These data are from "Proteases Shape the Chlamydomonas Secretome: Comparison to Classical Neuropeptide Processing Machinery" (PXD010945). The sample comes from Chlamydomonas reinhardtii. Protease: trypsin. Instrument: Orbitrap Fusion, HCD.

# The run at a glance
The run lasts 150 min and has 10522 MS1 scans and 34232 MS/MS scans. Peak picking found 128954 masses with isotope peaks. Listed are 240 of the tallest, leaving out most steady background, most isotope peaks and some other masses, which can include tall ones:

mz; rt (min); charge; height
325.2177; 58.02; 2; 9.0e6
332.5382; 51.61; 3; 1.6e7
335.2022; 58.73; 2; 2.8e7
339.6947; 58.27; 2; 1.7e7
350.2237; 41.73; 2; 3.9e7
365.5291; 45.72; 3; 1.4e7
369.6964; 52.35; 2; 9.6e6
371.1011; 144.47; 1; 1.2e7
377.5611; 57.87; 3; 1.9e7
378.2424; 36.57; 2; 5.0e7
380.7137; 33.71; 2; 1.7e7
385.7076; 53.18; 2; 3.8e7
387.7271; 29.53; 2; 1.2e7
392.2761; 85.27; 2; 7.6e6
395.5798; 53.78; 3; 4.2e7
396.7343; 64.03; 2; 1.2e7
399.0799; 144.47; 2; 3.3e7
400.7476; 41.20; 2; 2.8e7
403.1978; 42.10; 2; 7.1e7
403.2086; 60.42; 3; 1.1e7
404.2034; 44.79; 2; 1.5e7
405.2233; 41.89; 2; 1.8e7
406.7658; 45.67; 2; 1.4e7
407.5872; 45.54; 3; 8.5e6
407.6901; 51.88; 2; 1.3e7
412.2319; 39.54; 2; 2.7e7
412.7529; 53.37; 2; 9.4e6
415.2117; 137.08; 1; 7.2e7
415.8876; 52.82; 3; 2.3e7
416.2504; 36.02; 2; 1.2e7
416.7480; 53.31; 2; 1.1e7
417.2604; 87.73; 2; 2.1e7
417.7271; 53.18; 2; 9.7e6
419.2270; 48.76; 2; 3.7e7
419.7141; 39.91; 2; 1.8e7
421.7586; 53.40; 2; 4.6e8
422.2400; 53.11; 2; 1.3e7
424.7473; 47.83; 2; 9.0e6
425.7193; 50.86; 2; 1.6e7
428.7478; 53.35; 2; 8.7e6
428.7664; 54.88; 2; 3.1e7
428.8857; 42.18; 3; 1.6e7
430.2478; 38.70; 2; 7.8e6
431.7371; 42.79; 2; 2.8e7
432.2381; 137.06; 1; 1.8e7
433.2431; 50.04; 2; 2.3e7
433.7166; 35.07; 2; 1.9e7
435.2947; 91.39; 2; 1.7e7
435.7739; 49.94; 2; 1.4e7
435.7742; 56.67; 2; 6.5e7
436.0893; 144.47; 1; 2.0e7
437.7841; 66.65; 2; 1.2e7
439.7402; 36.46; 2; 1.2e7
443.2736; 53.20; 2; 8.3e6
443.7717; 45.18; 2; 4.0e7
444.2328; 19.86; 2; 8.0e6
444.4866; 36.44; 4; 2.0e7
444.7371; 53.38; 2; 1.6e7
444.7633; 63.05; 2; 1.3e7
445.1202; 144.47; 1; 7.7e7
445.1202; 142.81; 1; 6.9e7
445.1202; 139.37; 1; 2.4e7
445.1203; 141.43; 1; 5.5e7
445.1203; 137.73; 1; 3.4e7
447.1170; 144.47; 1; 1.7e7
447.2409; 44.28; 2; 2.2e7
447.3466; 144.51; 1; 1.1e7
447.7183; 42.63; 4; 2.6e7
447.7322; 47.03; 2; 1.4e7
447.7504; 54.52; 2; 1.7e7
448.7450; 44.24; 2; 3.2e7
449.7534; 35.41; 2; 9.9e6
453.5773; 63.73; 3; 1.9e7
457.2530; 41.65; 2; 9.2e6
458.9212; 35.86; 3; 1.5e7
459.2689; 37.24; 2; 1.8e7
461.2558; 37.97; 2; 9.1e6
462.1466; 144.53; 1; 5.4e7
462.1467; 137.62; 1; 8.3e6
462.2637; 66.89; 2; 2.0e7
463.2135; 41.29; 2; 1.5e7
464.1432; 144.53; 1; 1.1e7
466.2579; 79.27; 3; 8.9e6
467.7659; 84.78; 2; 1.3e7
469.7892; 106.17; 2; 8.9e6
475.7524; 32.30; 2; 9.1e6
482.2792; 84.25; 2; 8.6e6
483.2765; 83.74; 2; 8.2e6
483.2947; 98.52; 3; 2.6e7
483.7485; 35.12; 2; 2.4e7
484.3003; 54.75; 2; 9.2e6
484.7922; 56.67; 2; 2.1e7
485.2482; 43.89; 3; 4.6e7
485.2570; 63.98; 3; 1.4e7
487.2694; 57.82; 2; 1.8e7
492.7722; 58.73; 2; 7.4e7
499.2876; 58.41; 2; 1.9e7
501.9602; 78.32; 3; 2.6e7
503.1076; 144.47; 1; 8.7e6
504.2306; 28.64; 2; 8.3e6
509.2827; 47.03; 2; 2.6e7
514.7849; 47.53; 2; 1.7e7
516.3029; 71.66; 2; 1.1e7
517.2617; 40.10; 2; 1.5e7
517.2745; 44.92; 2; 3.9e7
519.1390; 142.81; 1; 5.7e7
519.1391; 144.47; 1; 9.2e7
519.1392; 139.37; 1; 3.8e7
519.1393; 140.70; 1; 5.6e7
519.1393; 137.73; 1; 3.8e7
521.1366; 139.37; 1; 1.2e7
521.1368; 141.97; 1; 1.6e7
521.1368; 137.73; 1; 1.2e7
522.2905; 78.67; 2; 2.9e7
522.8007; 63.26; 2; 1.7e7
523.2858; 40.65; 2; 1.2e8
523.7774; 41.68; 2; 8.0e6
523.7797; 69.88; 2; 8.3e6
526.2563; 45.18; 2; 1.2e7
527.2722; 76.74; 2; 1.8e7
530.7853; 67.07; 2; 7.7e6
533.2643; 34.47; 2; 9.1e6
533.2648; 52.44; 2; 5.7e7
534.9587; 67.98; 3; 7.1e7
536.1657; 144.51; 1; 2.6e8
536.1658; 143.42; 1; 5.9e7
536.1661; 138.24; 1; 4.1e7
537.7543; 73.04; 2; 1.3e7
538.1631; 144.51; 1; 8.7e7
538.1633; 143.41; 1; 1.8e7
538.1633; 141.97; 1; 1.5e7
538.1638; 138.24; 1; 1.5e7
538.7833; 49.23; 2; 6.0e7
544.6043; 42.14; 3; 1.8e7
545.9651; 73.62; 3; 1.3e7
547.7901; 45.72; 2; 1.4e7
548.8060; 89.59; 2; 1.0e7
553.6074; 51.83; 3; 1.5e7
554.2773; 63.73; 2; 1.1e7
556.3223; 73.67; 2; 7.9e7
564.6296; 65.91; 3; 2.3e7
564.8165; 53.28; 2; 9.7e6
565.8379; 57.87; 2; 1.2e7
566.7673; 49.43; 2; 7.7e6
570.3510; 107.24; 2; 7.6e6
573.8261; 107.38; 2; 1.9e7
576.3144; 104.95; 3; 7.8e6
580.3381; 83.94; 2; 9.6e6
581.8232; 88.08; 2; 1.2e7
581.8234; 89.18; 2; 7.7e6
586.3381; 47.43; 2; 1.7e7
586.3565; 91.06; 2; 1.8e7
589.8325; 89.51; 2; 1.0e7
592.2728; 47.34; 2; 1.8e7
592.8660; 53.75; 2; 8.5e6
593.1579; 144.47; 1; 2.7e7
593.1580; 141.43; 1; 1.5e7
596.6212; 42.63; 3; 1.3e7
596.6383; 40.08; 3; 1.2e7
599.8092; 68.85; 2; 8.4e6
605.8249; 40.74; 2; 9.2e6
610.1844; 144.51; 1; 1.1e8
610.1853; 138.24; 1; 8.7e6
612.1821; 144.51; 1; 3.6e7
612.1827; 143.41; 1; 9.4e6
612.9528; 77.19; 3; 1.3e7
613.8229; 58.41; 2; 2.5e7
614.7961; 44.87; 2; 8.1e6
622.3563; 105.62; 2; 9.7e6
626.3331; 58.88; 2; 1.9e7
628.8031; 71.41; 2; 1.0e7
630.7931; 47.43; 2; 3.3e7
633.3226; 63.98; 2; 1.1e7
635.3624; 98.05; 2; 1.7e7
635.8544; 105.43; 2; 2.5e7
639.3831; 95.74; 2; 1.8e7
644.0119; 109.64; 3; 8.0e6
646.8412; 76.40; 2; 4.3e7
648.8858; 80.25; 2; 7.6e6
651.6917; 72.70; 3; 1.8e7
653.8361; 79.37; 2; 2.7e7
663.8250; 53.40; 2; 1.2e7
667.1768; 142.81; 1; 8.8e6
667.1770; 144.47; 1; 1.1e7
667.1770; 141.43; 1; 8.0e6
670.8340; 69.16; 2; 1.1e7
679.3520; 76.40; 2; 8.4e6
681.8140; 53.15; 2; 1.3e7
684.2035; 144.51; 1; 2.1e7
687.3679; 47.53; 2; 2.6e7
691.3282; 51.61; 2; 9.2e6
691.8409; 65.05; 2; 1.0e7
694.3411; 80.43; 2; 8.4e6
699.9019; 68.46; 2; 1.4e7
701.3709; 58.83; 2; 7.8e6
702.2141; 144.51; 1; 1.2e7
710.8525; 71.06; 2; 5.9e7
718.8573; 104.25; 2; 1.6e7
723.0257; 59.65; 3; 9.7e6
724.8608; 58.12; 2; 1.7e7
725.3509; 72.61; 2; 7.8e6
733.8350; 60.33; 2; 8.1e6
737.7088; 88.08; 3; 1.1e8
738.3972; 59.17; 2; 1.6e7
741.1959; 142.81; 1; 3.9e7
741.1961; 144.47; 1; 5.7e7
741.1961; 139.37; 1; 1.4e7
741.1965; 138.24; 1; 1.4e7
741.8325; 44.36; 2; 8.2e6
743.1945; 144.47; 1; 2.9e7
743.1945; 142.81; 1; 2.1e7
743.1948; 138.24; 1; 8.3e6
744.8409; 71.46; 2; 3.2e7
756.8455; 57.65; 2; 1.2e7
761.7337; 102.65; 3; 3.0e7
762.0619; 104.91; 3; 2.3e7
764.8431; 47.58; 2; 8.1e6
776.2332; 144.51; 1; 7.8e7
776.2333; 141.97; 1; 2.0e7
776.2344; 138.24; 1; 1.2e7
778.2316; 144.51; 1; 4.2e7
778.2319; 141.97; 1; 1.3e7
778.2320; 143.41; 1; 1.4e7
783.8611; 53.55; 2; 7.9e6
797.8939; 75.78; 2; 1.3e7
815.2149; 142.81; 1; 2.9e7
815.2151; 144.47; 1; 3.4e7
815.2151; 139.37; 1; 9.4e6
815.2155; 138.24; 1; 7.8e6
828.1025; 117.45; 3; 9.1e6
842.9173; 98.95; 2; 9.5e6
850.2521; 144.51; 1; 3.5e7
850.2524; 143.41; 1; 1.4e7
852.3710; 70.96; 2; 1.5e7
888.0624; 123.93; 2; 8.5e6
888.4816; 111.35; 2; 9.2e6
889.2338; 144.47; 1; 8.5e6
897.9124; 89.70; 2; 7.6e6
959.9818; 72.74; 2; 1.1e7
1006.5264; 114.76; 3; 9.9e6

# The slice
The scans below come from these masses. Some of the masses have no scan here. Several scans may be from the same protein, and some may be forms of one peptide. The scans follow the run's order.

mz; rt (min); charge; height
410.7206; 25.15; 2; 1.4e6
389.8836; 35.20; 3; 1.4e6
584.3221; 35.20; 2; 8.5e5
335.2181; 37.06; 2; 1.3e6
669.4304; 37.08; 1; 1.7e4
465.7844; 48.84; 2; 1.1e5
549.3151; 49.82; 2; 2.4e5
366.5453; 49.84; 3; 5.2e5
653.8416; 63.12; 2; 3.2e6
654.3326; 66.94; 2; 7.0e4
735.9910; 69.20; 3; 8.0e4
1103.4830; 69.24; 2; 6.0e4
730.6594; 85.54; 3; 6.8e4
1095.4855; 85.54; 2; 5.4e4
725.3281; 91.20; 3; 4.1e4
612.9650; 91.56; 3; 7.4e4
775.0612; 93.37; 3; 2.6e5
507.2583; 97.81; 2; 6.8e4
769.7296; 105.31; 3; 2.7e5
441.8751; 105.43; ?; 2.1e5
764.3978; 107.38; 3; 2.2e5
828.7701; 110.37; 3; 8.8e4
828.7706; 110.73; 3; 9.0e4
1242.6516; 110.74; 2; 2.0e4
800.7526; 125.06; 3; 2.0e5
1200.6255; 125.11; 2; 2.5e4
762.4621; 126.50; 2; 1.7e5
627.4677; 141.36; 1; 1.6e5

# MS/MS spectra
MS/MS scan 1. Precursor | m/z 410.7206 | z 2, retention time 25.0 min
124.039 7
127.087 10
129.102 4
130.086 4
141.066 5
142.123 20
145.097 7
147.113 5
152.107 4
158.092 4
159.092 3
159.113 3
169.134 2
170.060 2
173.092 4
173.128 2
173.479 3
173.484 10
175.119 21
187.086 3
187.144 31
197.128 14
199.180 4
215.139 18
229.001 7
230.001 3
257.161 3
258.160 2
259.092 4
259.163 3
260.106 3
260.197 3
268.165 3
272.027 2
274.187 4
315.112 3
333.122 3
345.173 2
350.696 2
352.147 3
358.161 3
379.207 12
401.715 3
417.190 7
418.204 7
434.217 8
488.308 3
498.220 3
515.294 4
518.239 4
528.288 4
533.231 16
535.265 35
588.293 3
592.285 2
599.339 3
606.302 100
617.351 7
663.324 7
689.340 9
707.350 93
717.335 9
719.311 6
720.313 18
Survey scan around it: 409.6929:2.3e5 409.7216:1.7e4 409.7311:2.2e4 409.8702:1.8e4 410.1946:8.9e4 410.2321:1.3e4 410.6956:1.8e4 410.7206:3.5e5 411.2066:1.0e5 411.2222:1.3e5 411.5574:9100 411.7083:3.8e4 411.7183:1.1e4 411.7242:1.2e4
Top hit: ITATC(+57.02)VR, high
Labelled peaks:
* 145.097 = TA-CO internal
* 158.092 = y1-NH3
* 173.092 = TA internal
* 175.119 = y1
* 187.144 = a2
* 197.128 = b2-H2O
* 215.139 = b2
* 257.161 = y2-NH3
* 260.106 = C(+57.02)V internal
* 268.165 = b3-H2O
* 274.187 = y2
* 315.112 = ATC(+57.02)-H2O internal
* 333.122 = ATC(+57.02) internal
* 345.173 = y6-H2O(2+)
* 401.715 = precursor-H2O(2+)
* 417.190 = y3-NH3
* 434.217 = y3
* 518.239 = y4-NH3
* 535.265 = y4
* 588.293 = y5-H2O
* 606.302 = y5
* 689.340 = y6-H2O
* 707.350 = y6

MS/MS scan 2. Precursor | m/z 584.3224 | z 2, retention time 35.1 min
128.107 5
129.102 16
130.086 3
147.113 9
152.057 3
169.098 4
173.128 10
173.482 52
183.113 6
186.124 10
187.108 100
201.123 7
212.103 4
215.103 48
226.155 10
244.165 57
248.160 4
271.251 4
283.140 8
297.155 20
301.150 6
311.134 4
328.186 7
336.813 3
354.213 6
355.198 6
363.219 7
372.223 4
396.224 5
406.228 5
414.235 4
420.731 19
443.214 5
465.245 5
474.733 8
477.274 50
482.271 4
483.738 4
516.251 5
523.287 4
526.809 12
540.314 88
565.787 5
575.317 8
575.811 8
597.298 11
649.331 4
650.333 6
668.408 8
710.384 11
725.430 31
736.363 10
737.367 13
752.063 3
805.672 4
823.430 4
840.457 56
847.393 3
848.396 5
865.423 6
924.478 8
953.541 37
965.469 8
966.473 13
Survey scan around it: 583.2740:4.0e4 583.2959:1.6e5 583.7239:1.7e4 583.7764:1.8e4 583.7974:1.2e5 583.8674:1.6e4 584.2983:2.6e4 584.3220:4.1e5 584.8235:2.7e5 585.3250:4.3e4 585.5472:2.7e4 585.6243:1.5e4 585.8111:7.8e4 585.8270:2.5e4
Top hit: DVLDGKPAQPK, high
Labelled peaks:
* 129.102 = y1-H2O
* 130.086 = y1-NH3
* 147.113 = y1
* 169.098 = PA internal
* 186.124 = GK internal
* 187.108 = a2
* 215.103 = b2
* 226.155 = y2-H2O
* 244.165 = y2
* 297.155 = PAQ internal
* 301.150 = DGK internal
* 328.186 = b3
* 354.213 = y3-H2O
* 355.198 = y3-NH3
* 363.219 = y7(2+)
* 372.223 = y3
* 414.235 = LDGK internal
* 420.731 = y8(2+)
* 443.214 = b4
* 477.274 = y9(2+)
* 523.287 = y5-NH3
* 526.809 = y10(2+)
* 540.314 = y5
* 575.317 = precursor-H2O(2+)
* 575.811 = precursor-NH3(2+)
* 668.408 = y6
* 725.430 = y7
* 823.430 = y8-NH3
* 840.457 = y8
* 924.478 = b9
* 953.541 = y9
Likely also present: VTTQSGWSATK (2+, m/z 583.30): b2 201.123, y2 248.160, y4 406.228, y6 649.331, y7 736.363, b8 847.393, y9 965.469

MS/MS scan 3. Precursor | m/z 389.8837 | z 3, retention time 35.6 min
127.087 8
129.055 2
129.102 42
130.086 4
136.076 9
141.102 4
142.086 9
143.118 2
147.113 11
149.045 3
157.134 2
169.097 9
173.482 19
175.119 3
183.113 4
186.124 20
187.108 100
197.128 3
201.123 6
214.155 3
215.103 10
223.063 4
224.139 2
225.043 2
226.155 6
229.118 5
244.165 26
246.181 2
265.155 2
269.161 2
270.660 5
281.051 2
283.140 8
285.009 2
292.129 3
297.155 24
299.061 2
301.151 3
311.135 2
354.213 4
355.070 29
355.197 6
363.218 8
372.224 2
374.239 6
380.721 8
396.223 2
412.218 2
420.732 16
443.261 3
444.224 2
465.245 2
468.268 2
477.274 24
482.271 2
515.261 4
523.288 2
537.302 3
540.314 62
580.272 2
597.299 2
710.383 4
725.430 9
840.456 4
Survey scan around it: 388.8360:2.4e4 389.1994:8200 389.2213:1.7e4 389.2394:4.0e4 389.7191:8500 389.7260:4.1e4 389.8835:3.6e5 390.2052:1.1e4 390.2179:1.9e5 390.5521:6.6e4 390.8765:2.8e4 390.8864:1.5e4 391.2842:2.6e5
The same neutral mass as scan 2, at another charge and at about the same time. Recurring here: scan 2's y2, y3, y5, y7, y7(2+), y8, y8(2+) and y9(2+).
Top hit: DVLDGKPAQPK, high
Labelled peaks:
* 129.102 = y1-H2O
* 130.086 = y1-NH3
* 141.102 = PA-CO internal
* 147.113 = y1
* 169.097 = PA internal
* 186.124 = GK internal
* 187.108 = a2
* 201.123 = LD-CO internal
* 215.103 = b2
* 226.155 = y2-H2O
* 229.118 = LD internal
* 244.165 = y2
* 270.660 = y5(2+)
* 297.155 = PAQ internal
* 301.151 = DGK internal
* 354.213 = y3-H2O
* 355.197 = y3-NH3
* 363.218 = y7(2+)
* 372.224 = y3
* 412.218 = y8-NH3(2+)
* 420.732 = y8(2+)
* 443.261 = y4
* 468.268 = y9-H2O(2+)
* 477.274 = y9(2+)
* 523.288 = y5-NH3
* 540.314 = y5
* 725.430 = y7
* 840.456 = y8

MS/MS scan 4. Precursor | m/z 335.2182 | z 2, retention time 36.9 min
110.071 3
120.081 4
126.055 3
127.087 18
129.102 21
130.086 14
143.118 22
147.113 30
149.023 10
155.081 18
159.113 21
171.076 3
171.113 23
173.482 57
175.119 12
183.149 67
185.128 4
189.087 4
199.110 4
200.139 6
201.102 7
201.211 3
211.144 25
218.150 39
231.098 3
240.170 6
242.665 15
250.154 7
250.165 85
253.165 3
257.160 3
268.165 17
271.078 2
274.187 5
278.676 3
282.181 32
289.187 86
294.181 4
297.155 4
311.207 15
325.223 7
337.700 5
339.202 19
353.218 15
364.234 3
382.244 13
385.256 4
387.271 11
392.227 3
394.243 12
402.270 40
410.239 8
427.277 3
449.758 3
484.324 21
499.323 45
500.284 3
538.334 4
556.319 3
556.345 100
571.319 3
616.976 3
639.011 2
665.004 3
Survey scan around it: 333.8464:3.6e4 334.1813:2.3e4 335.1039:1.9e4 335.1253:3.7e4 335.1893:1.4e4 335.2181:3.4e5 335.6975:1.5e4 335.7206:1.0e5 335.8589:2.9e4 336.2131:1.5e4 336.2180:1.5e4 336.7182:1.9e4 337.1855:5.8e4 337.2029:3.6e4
Top hit: LGPIAAK, high
Labelled peaks:
* 127.087 = GP-CO internal
* 129.102 = y1-H2O
* 130.086 = y1-NH3
* 143.118 = a2
* 147.113 = y1
* 155.081 = GP internal
* 171.113 = b2
* 183.149 = PI-CO internal
* 185.128 = IA internal
* 200.139 = y2-H2O
* 211.144 = PI internal
* 218.150 = y2
* 240.170 = a3
* 250.154 = b3-H2O
* 250.165 = y5(2+)
* 268.165 = b3
* 278.676 = y6(2+)
* 282.181 = PIA internal
* 289.187 = y3
* 339.202 = GPIA internal
* 353.218 = PIAA internal
* 402.270 = y4
* 499.323 = y5
* 556.345 = y6

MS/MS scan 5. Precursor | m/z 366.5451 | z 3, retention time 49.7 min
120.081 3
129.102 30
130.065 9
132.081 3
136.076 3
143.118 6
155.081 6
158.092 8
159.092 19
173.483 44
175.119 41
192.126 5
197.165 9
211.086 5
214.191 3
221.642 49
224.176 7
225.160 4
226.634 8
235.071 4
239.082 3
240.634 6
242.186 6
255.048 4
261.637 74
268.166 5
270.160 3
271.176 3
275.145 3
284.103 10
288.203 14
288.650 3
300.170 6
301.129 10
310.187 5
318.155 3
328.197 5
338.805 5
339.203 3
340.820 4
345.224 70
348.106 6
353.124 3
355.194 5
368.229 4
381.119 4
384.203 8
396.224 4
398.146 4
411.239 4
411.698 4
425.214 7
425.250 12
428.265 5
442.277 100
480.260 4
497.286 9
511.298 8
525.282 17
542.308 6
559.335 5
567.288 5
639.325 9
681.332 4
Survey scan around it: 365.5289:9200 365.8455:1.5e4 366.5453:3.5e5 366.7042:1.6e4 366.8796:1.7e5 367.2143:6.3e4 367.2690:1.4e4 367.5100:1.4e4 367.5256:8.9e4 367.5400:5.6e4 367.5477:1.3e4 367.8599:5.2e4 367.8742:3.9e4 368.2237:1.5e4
Top hit: KIWNNPGIR, high
Labelled peaks:
* 155.081 = PG internal
* 158.092 = y1-NH3
* 159.092 = immonium W
* 175.119 = y1
* 214.191 = a2
* 221.642 = y4(2+)
* 224.176 = b2-H2O
* 225.160 = b2-NH3
* 242.186 = b2
* 268.166 = PGI internal
* 271.176 = y2-NH3
* 288.203 = y2
* 300.170 = IW internal
* 301.129 = WN internal
* 328.197 = y3-NH3
* 345.224 = y3
* 411.239 = b3-NH3
* 425.250 = y4-NH3
* 428.265 = b3
* 442.277 = y4
* 525.282 = b4-NH3
* 542.308 = b4
* 639.325 = b5-NH3

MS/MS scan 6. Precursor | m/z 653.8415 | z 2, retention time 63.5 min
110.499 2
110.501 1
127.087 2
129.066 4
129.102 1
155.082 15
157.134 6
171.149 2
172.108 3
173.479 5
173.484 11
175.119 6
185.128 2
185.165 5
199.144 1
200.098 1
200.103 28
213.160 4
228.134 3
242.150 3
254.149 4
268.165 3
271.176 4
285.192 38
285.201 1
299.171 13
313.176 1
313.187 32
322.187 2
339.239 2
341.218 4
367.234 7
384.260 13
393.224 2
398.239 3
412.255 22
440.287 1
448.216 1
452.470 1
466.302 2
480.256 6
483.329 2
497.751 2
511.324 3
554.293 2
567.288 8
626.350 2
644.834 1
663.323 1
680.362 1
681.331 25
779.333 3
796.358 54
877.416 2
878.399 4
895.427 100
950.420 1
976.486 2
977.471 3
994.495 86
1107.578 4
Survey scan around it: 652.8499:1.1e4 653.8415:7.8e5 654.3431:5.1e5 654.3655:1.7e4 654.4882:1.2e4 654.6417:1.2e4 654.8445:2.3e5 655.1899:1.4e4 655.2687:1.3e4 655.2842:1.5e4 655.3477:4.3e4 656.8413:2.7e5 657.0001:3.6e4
Top hit: AGAIVVDNSSAFR, high
Labelled peaks:
* 129.066 = b2
* 157.134 = AI-CO internal
* 171.149 = VV-CO internal
* 172.108 = a3
* 175.119 = y1
* 185.128 = AI internal
* 185.165 = IV-CO internal
* 199.144 = VV internal
* 200.103 = b3
* 213.160 = IV internal
* 242.150 = GAI internal
* 285.192 = a4
* 313.187 = b4
* 322.187 = y2
* 341.218 = GAIV internal
* 384.260 = a5
* 393.224 = y3
* 412.255 = b5
* 448.216 = y8(2+)
* 480.256 = y4
* 483.329 = a6
* 497.751 = y9(2+)
* 511.324 = b6
* 554.293 = y10(2+)
* 567.288 = y5
* 626.350 = b7
* 644.834 = precursor-H2O(2+)
* 663.323 = y6-H2O
* 681.331 = y6
* 779.333 = y7-NH3
* 796.358 = y7
* 877.416 = y8-H2O
* 878.399 = y8-NH3
* 895.427 = y8
* 976.486 = y9-H2O
* 977.471 = y9-NH3
* 994.495 = y9
* 1107.578 = y10

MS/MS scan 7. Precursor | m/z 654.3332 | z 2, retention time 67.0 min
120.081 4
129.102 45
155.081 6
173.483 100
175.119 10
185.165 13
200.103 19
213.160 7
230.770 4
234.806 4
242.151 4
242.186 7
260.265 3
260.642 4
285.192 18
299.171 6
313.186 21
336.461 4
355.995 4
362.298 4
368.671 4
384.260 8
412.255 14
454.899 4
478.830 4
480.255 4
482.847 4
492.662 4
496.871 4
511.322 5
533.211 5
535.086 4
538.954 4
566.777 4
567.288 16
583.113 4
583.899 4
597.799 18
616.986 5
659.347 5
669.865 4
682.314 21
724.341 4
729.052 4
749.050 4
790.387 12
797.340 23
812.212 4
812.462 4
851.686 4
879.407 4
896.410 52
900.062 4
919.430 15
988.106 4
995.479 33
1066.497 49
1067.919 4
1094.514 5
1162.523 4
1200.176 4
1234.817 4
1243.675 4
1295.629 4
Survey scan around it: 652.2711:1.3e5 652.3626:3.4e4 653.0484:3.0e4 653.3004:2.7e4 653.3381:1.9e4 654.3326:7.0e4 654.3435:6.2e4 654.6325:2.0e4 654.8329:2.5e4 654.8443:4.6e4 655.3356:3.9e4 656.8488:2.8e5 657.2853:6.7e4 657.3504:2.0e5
Relative to scan 6, this peptide measures about 0.98 Da heavier. The peaks in common include that scan's b3, b4, b5, b6, y1, y4 and y5. Shifted by that mass: that scan's y6 to 682.314, y7 to 797.340, y8 to 896.410, y9 to 995.479.
Top hit: AGAIVVDN(+0.98)SSAFR, high
Labelled peaks:
* 120.081 = immonium F
* 175.119 = y1
* 200.103 = b3
* 242.151 = GAI internal
* 285.192 = a4
* 313.186 = b4
* 384.260 = a5
* 412.255 = b5
* 480.255 = y4
* 511.322 = b6
* 567.288 = y5
* 682.314 = y6
* 797.340 = y7
* 896.410 = y8
* 995.479 = y9

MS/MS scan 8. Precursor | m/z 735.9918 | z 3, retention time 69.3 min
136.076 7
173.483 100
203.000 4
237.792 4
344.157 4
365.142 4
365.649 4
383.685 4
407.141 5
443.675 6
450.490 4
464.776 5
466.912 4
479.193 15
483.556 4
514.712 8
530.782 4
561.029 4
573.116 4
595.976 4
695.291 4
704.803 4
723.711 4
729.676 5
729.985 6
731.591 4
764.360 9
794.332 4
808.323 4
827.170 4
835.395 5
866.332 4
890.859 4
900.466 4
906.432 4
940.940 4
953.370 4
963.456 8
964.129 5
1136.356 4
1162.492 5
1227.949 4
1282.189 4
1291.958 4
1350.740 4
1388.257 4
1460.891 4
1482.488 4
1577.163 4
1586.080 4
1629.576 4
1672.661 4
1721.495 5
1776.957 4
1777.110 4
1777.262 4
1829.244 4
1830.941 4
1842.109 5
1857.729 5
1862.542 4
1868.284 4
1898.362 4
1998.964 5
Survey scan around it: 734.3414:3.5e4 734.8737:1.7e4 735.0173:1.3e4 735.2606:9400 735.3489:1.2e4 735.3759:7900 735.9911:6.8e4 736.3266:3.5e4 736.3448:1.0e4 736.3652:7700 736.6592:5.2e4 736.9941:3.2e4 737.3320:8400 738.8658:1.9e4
Top hit: M(+15.99)C(+57.02)VSTYQAASGAGAAAM(+15.99)EELR, fairly high
Labelled peaks:
* 136.076 = immonium Y
* 407.141 = b3
* 729.985 = precursor-H2O(3+)
* 764.360 = y6
* 835.395 = y7
* 906.432 = y8
* 940.940 = y19-H2O(2+)
* 963.456 = y9

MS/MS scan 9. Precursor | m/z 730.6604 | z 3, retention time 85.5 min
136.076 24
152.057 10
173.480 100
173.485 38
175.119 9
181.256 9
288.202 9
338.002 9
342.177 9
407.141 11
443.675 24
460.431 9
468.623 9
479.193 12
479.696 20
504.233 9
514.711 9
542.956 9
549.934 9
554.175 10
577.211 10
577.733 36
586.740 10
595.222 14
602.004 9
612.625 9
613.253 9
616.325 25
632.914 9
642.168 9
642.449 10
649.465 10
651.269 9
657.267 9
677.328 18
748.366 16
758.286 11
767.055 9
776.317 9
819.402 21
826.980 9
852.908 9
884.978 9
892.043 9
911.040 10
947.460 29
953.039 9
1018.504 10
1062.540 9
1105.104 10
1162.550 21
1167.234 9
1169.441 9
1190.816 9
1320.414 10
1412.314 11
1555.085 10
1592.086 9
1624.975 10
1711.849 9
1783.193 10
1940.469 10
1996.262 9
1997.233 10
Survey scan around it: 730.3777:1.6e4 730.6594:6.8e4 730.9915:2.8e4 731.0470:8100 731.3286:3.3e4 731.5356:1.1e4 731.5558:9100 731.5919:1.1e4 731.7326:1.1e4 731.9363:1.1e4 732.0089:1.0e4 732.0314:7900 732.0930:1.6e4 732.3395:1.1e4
Relative to scan 8, the neutral mass is about 15.99 Da lighter. Recurring here: that scan's b3. Moved by the same mass: scan 8's y6 to 748.366, y7 to 819.402, y9 to 947.460.
Top hit: M(+15.99)C(+57.02)VSTYQAASGAGAAAMEELR, high
Labelled peaks:
* 136.076 = immonium Y
* 175.119 = y1
* 288.202 = y2
* 407.141 = b3
* 577.211 = b5-H2O
* 595.222 = b5
* 677.328 = y5
* 748.366 = y6
* 758.286 = b6
* 819.402 = y7
* 947.460 = y9
* 1018.504 = y10
* 1162.550 = y12

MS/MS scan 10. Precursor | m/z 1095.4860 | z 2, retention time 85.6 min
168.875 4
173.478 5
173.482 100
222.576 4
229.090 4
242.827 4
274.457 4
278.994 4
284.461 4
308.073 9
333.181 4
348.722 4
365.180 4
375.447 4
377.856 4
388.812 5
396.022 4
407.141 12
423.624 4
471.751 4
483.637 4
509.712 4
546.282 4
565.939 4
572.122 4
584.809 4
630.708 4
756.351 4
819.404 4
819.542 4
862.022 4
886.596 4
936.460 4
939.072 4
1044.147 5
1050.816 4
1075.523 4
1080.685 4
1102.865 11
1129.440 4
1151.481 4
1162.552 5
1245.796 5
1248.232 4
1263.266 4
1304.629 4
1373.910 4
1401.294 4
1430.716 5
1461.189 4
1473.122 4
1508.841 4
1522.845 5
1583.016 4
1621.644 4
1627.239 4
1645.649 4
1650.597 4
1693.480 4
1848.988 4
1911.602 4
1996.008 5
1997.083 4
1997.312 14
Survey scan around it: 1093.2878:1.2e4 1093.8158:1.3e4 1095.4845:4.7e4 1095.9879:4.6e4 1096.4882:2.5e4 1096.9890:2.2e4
Same neutral mass as scan 9, at another charge and at about the same time. Recurring here: that scan's b3, y7 and y12.
Top hit: M(+15.99)C(+57.02)VSTYQAASGAGAAAMEELR, fairly high
Labelled peaks:
* 308.073 = b2
* 407.141 = b3
* 546.282 = y4
* 819.404 = y7
* 1075.523 = y11
* 1162.552 = y12
* 1304.629 = y14

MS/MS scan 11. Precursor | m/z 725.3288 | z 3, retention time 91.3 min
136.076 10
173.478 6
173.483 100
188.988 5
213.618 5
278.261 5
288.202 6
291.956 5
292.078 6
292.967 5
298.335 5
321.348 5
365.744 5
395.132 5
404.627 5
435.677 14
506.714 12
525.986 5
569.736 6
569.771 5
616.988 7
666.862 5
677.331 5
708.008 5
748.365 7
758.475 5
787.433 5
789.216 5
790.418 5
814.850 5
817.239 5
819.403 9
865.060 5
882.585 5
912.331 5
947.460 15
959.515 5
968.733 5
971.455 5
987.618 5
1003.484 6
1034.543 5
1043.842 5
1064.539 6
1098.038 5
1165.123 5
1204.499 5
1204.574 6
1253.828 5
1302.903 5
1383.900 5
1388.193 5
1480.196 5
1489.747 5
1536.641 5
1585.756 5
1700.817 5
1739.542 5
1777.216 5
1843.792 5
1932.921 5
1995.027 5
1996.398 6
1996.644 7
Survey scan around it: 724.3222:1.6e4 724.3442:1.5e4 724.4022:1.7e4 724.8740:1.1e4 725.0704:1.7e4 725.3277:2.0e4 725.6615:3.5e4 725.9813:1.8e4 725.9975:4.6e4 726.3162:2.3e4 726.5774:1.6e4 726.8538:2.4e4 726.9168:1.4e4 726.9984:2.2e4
Relative to scan 9, the neutral mass is about 15.99 Da lighter. Recurring here: that scan's y2, y5, y6, y7 and y9.
Top hit: MC(+57.02)VSTYQAASGAGAAAMEELR, fairly high
Labelled peaks:
* 136.076 = immonium Y
* 288.202 = y2
* 292.078 = b2
* 677.331 = y5
* 748.365 = y6
* 819.403 = y7
* 947.460 = y9

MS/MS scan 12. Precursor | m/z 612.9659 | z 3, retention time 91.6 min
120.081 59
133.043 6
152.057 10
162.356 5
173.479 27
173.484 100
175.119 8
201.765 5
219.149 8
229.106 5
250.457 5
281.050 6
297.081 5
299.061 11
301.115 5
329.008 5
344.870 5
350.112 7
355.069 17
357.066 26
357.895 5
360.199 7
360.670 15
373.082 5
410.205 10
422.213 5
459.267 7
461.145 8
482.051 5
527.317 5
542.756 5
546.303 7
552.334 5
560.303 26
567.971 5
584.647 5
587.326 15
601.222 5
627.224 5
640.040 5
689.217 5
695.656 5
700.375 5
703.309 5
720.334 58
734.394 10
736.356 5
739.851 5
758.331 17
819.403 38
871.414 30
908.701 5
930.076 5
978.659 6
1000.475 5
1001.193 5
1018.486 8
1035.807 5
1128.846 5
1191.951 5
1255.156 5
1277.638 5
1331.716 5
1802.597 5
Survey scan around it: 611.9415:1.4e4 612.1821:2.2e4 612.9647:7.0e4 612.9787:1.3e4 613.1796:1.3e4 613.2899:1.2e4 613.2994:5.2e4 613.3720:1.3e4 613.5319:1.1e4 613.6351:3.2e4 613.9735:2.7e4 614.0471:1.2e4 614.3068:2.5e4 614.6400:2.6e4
Top hit: DDNKGLDLFVC(+57.02)GDQIK, fairly high
Labelled peaks:
* 120.081 = immonium F
* 133.043 = immonium C(cam)
* 301.115 = GDQ internal
* 360.670 = y6(2+)
* 410.205 = y7(2+)
* 461.145 = C(+57.02)GDQ internal
* 560.303 = y5
* 703.309 = y6-NH3
* 720.334 = y6
* 758.331 = b7
* 819.403 = y7
* 871.414 = b8
* 1000.475 = b9-H2O
* 1018.486 = b9

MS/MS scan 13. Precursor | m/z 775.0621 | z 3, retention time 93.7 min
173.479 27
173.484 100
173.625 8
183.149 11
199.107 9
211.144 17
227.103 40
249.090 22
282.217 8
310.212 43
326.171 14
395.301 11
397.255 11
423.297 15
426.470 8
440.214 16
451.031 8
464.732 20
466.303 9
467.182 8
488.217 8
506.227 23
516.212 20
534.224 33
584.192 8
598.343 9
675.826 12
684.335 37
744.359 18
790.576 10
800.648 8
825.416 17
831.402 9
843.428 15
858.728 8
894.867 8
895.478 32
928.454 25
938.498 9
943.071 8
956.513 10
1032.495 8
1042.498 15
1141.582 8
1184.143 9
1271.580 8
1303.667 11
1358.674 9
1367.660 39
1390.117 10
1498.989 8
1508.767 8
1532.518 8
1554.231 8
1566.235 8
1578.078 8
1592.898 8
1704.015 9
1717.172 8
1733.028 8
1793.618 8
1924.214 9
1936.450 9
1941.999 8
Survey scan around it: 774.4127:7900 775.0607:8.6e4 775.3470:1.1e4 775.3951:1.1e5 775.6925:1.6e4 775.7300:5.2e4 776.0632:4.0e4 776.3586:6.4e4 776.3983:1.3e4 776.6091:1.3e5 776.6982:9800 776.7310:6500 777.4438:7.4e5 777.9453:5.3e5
Top hit: M(+15.99)TEGVPLVIPEVNPEAM(+15.99)SHIK, high
Labelled peaks:
* 249.090 = b2
* 310.212 = VPL internal
* 326.171 = PEV internal
* 397.255 = y3
* 423.297 = PLVI internal
* 440.214 = PEVN internal
* 464.732 = y8(2+)
* 506.227 = a5
* 516.212 = b5-H2O
* 534.224 = b5
* 675.826 = y12-NH3(2+)
* 684.335 = y12(2+)
* 744.359 = b7
* 825.416 = b8-H2O
* 831.402 = y7
* 843.428 = b8
* 895.478 = y16(2+)
* 928.454 = y8
* 938.498 = b9-H2O
* 956.513 = b9
* 1032.495 = b19(2+)
* 1042.498 = y9
* 1303.667 = y12-CH4SO
* 1367.660 = y12

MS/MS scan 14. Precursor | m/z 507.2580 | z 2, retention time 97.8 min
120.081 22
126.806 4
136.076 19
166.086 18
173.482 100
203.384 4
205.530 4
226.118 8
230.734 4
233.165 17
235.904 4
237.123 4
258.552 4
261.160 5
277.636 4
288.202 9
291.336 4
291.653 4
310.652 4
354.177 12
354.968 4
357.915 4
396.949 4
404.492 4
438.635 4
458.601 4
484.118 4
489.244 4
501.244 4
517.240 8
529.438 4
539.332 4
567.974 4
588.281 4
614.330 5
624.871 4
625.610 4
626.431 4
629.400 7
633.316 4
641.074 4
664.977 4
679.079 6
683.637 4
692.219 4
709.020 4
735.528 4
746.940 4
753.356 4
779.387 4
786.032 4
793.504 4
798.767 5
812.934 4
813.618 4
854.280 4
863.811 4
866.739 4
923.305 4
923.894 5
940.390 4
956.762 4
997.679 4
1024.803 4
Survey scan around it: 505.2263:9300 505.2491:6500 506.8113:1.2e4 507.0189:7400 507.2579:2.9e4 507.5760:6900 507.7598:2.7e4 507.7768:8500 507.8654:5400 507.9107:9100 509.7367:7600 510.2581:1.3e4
Top hit: IFPQQYAF, low
Labelled peaks:
* 120.081 = immonium F
* 136.076 = immonium Y
* 166.086 = y1
* 233.165 = a2
* 237.123 = y2
* 261.160 = b2
* 354.177 = PQQ internal
* 501.244 = FPQQ internal
* 517.240 = PQQY internal
* 588.281 = PQQYA internal
* 614.330 = b5
* 753.356 = y6

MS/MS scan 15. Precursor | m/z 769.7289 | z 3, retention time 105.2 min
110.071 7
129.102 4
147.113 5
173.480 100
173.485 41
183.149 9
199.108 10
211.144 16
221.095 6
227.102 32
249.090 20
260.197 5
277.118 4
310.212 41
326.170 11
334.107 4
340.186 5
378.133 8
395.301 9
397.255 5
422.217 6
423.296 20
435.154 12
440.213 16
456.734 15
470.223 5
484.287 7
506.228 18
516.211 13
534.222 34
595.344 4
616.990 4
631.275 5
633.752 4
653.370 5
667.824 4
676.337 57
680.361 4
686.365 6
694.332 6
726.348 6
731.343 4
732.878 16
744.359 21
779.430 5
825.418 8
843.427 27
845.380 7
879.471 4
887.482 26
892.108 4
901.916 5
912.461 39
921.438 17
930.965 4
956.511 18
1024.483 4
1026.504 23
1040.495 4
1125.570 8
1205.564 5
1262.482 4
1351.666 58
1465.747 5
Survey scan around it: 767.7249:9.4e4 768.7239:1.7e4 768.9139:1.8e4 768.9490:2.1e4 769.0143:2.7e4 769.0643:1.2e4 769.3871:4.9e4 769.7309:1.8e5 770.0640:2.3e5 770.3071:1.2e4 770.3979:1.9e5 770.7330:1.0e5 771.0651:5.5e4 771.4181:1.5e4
Relative to scan 13, this peptide measures about 16.00 Da lighter. Recurring here: that scan's b2, b5, b7, b8, b9 and y3. Shifted by that mass, divided by the ion's charge: scan 13's y8 to 912.461, y8(2+) to 456.734, y9 to 1026.504, y12 to 1351.666, y12(2+) to 676.337.
Top hit: M(+15.99)TEGVPLVIPEVNPEAMSHIK, high
Labelled peaks:
* 110.071 = immonium H
* 129.102 = y1-H2O
* 147.113 = y1
* 183.149 = PL-CO internal
* 199.108 = PE-CO internal
* 211.144 = PL internal
* 221.095 = a2
* 227.102 = PE internal
* 249.090 = b2
* 260.197 = y2
* 310.212 = VPL internal
* 326.170 = PEV internal
* 340.186 = IPE internal
* 378.133 = b3
* 397.255 = y3
* 423.296 = PLVI internal
* 435.154 = b4
* 440.213 = PEVN internal
* 456.734 = y8(2+)
* 470.223 = b5-CH4SO
* 484.287 = y4
* 506.228 = a5
* 516.211 = b5-H2O
* 534.222 = b5
* 631.275 = b6
* 667.824 = y12-NH3(2+)
* 676.337 = y12(2+)
* 680.361 = b7-CH4SO
* 686.365 = y6
* 726.348 = b7-H2O
* 732.878 = y13(2+)
* 744.359 = b7
* 779.430 = b8-CH4SO
* 825.418 = b8-H2O
* 843.427 = b8
* 887.482 = y16(2+)
* 912.461 = y8
* 956.511 = b9
* 1026.504 = y9
* 1125.570 = y10
* 1351.666 = y12

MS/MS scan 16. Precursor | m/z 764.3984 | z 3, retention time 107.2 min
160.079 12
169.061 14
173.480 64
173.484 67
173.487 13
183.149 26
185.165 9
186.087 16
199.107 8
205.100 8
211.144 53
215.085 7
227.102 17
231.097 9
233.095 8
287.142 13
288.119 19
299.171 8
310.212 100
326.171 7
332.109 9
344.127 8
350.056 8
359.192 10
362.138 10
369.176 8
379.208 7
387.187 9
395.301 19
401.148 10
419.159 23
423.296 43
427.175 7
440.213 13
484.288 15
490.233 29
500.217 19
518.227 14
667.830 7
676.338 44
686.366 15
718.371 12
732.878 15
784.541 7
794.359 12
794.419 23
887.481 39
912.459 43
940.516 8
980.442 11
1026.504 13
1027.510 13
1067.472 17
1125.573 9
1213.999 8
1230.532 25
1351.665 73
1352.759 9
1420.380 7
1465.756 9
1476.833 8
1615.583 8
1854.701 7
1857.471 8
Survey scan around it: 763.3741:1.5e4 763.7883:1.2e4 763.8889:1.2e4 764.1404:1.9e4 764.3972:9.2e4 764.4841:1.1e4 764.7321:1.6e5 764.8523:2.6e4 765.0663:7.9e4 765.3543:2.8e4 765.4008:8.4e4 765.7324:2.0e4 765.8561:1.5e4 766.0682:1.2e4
Against scan 15, the neutral mass is about 15.99 Da lighter. Recurring here: that scan's y6, y8, y9, y10, y12, y12(2+), y13(2+) and y16(2+). Moved by the same mass: that scan's b2 to 233.095, b3 to 362.138, b4 to 419.159, b5 to 518.227, b9 to 940.516.
Top hit: MTEGVPLVIPEVNPEAMSHIK, high
Labelled peaks:
* 205.100 = a2
* 215.085 = b2-H2O
* 233.095 = b2
* 288.119 = TEG internal
* 310.212 = VPL internal
* 326.171 = PEV internal
* 344.127 = b3-H2O
* 362.138 = b3
* 387.187 = TEGV internal
* 401.148 = b4-H2O
* 419.159 = b4
* 423.296 = PLVI internal
* 427.175 = AMSH internal
* 440.213 = PEVN internal
* 484.288 = y4
* 490.233 = a5
* 500.217 = b5-H2O
* 518.227 = b5
* 667.830 = y12-NH3(2+)
* 676.338 = y12(2+)
* 686.366 = y6
* 732.878 = y13(2+)
* 887.481 = y16(2+)
* 912.459 = y8
* 940.516 = b9
* 1026.504 = y9
* 1027.510 = y9 isotope
* 1125.573 = y10
* 1351.665 = y12

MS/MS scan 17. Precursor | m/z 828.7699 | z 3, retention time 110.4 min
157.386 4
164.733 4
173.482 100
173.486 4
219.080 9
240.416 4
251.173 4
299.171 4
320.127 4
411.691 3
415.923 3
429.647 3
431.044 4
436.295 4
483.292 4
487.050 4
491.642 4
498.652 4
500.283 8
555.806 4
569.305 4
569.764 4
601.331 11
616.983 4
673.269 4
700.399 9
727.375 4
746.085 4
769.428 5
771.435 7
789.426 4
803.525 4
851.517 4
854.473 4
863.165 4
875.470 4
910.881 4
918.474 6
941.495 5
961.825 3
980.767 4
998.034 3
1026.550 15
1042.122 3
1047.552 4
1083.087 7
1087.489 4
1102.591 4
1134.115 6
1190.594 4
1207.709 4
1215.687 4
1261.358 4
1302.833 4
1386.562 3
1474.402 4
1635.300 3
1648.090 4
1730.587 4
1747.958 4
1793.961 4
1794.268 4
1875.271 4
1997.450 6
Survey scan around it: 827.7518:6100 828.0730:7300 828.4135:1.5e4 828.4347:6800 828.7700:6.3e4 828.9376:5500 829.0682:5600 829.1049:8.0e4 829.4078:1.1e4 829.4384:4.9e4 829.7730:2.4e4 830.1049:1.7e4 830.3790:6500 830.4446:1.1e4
Top hit: GGAIIANPNC(+57.02)STIIALM(+15.99)AVTPLDR, fairly high
Labelled peaks:
* 299.171 = b4
* 483.292 = b6
* 500.283 = y4
* 601.331 = y5
* 700.399 = y6
* 771.435 = y7
* 854.473 = y8-CH4SO
* 918.474 = y8
* 1102.591 = y10
* 1215.687 = y11

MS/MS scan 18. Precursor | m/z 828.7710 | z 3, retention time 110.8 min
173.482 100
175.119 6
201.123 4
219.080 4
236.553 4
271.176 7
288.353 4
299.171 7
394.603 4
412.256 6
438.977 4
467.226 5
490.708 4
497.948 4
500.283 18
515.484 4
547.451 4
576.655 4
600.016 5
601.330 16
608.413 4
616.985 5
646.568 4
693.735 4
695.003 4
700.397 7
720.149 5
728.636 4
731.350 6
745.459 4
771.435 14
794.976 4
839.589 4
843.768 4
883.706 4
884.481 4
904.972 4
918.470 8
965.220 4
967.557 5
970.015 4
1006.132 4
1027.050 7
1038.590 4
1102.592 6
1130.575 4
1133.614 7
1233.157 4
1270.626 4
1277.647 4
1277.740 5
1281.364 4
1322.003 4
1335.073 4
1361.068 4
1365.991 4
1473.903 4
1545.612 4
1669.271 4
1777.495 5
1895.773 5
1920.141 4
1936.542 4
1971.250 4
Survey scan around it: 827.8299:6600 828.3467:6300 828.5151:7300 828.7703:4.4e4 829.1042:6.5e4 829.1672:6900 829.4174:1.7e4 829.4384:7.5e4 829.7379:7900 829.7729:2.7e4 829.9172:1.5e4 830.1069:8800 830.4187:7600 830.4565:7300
The same precursor as scan 17 and at about the same time. Shared peaks include scan 17's b4, y4, y5, y6, y7, y8 and y10.
Top hit: GGAIIANPNC(+57.02)STIIALM(+15.99)AVTPLDR, fairly high
Labelled peaks:
* 175.119 = y1
* 271.176 = a4
* 299.171 = b4
* 412.256 = b5
* 500.283 = y4
* 601.330 = y5
* 700.397 = y6
* 771.435 = y7
* 918.470 = y8
* 967.557 = y9-CH4SO
* 1038.590 = y10-CH4SO
* 1102.592 = y10

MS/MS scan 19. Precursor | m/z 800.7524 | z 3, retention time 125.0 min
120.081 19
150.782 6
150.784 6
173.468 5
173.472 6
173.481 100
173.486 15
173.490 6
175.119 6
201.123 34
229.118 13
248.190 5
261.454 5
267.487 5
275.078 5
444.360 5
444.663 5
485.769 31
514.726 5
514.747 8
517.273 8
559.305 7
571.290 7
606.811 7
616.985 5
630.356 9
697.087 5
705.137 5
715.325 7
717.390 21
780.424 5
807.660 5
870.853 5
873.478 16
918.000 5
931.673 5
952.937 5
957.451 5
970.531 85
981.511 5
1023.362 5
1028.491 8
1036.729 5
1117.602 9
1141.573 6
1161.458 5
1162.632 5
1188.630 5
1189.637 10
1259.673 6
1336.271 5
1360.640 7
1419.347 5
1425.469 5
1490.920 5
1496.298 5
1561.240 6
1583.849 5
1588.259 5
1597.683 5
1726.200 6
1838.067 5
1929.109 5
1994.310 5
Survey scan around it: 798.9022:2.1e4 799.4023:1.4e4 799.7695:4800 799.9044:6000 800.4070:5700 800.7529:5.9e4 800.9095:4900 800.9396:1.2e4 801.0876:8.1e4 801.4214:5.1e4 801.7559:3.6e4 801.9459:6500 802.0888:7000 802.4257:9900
Top hit: DISEAQALEALAAFPGVSIINDR, high
Labelled peaks:
* 120.081 = immonium F
* 175.119 = y1
* 201.123 = a2
* 229.118 = b2
* 485.769 = y9(2+)
* 517.273 = y4
* 559.305 = y10(2+)
* 630.356 = y5
* 715.325 = b7
* 717.390 = y6
* 873.478 = y8
* 957.451 = b9
* 970.531 = y9
* 1028.491 = b10
* 1117.602 = y10
* 1141.573 = b11
* 1188.630 = y11
* 1259.673 = y12

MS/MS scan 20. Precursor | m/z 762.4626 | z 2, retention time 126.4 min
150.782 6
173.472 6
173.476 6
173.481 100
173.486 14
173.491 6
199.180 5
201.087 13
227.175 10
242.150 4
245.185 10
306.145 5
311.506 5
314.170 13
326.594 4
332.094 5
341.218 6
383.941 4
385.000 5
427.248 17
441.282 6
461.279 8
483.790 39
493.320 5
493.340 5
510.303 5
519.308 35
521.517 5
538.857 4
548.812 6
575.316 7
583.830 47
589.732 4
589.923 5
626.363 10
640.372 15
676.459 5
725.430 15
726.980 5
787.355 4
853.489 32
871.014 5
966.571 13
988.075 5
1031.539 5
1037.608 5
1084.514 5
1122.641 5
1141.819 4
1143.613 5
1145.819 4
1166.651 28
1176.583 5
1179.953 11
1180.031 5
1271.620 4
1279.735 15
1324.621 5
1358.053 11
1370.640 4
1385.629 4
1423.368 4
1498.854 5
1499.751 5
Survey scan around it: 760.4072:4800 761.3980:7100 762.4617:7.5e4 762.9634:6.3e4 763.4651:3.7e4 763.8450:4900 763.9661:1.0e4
Top hit: KGAALNAVQIAELLL, high
Labelled peaks:
* 201.087 = AE internal
* 227.175 = y2-H2O
* 242.150 = QI internal
* 245.185 = y2
* 314.170 = IAE internal
* 341.218 = VQI internal
* 427.248 = b9(2+)
* 441.282 = b5
* 483.790 = b10(2+)
* 510.303 = b11-H2O(2+)
* 519.308 = b11(2+)
* 575.316 = b12-NH3(2+)
* 583.830 = b12(2+)
* 626.363 = b7
* 640.372 = b13(2+)
* 725.430 = b8
* 853.489 = b9
* 966.571 = b10
* 1037.608 = b11
* 1166.651 = b12
* 1279.735 = b13

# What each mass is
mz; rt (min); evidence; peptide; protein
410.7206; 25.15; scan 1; ITATC(+57.02)VR; aspartate-semialdehyde dehydrogenase (A8J173)
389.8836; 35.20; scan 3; DVLDGKPAQPK; aspartate-semialdehyde dehydrogenase (A8J173)
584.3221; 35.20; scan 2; DVLDGKPAQPK; aspartate-semialdehyde dehydrogenase (A8J173)
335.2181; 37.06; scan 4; LGPIAAK; aspartate-semialdehyde dehydrogenase (A8J173)
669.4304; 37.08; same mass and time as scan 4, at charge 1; LGPIAAK; aspartate-semialdehyde dehydrogenase (A8J173)
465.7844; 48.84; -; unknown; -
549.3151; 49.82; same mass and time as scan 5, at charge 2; KIWNNPGIR; aspartate-semialdehyde dehydrogenase (A8J173)
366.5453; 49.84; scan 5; KIWNNPGIR; aspartate-semialdehyde dehydrogenase (A8J173)
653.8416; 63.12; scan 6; AGAIVVDNSSAFR; aspartate-semialdehyde dehydrogenase (A8J173)
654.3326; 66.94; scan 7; AGAIVVDN(+0.98)SSAFR; aspartate-semialdehyde dehydrogenase (A8J173)
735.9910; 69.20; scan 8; M(+15.99)C(+57.02)VSTYQAASGAGAAAM(+15.99)EELR; aspartate-semialdehyde dehydrogenase (A8J173)
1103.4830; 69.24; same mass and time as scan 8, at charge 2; M(+15.99)C(+57.02)VSTYQAASGAGAAAM(+15.99)EELR; aspartate-semialdehyde dehydrogenase (A8J173)
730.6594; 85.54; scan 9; M(+15.99)C(+57.02)VSTYQAASGAGAAAMEELR; aspartate-semialdehyde dehydrogenase (A8J173)
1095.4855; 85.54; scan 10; M(+15.99)C(+57.02)VSTYQAASGAGAAAMEELR; aspartate-semialdehyde dehydrogenase (A8J173)
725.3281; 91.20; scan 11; MC(+57.02)VSTYQAASGAGAAAMEELR; aspartate-semialdehyde dehydrogenase (A8J173)
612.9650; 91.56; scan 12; DDNKGLDLFVC(+57.02)GDQIK; aspartate-semialdehyde dehydrogenase (A8J173)
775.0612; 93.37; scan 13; M(+15.99)TEGVPLVIPEVNPEAM(+15.99)SHIK; aspartate-semialdehyde dehydrogenase (A8J173)
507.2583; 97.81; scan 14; IFPQQYAF (uncertain); aspartate-semialdehyde dehydrogenase (A8J173), if the peptide is right
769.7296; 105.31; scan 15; M(+15.99)TEGVPLVIPEVNPEAMSHIK; aspartate-semialdehyde dehydrogenase (A8J173)
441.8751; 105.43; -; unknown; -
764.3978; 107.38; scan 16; MTEGVPLVIPEVNPEAMSHIK; aspartate-semialdehyde dehydrogenase (A8J173)
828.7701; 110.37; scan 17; GGAIIANPNC(+57.02)STIIALM(+15.99)AVTPLDR; aspartate-semialdehyde dehydrogenase (A8J173)
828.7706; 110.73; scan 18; GGAIIANPNC(+57.02)STIIALM(+15.99)AVTPLDR; aspartate-semialdehyde dehydrogenase (A8J173)
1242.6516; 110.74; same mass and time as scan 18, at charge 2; GGAIIANPNC(+57.02)STIIALM(+15.99)AVTPLDR; aspartate-semialdehyde dehydrogenase (A8J173)
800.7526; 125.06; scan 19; DISEAQALEALAAFPGVSIINDR; aspartate-semialdehyde dehydrogenase (A8J173)
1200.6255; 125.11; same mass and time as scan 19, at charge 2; DISEAQALEALAAFPGVSIINDR; aspartate-semialdehyde dehydrogenase (A8J173)
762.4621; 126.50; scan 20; KGAALNAVQIAELLL; aspartate-semialdehyde dehydrogenase (A8J173)
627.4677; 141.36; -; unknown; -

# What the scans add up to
- Scans 1, 2, 3, 4, 5, 6, 7, 8, 9, 10, 11, 12, 13, 15, 16, 17, 18, 19 and 20: 11 peptides of aspartate-semialdehyde dehydrogenase (CHLRE_09g389689v5, A8J173). These scans cover residues 111-151, 155-178, 185-205, 210-220, 256-271, 289-311 and 340-370 of its 370 residues. Scan 14 may belong here too.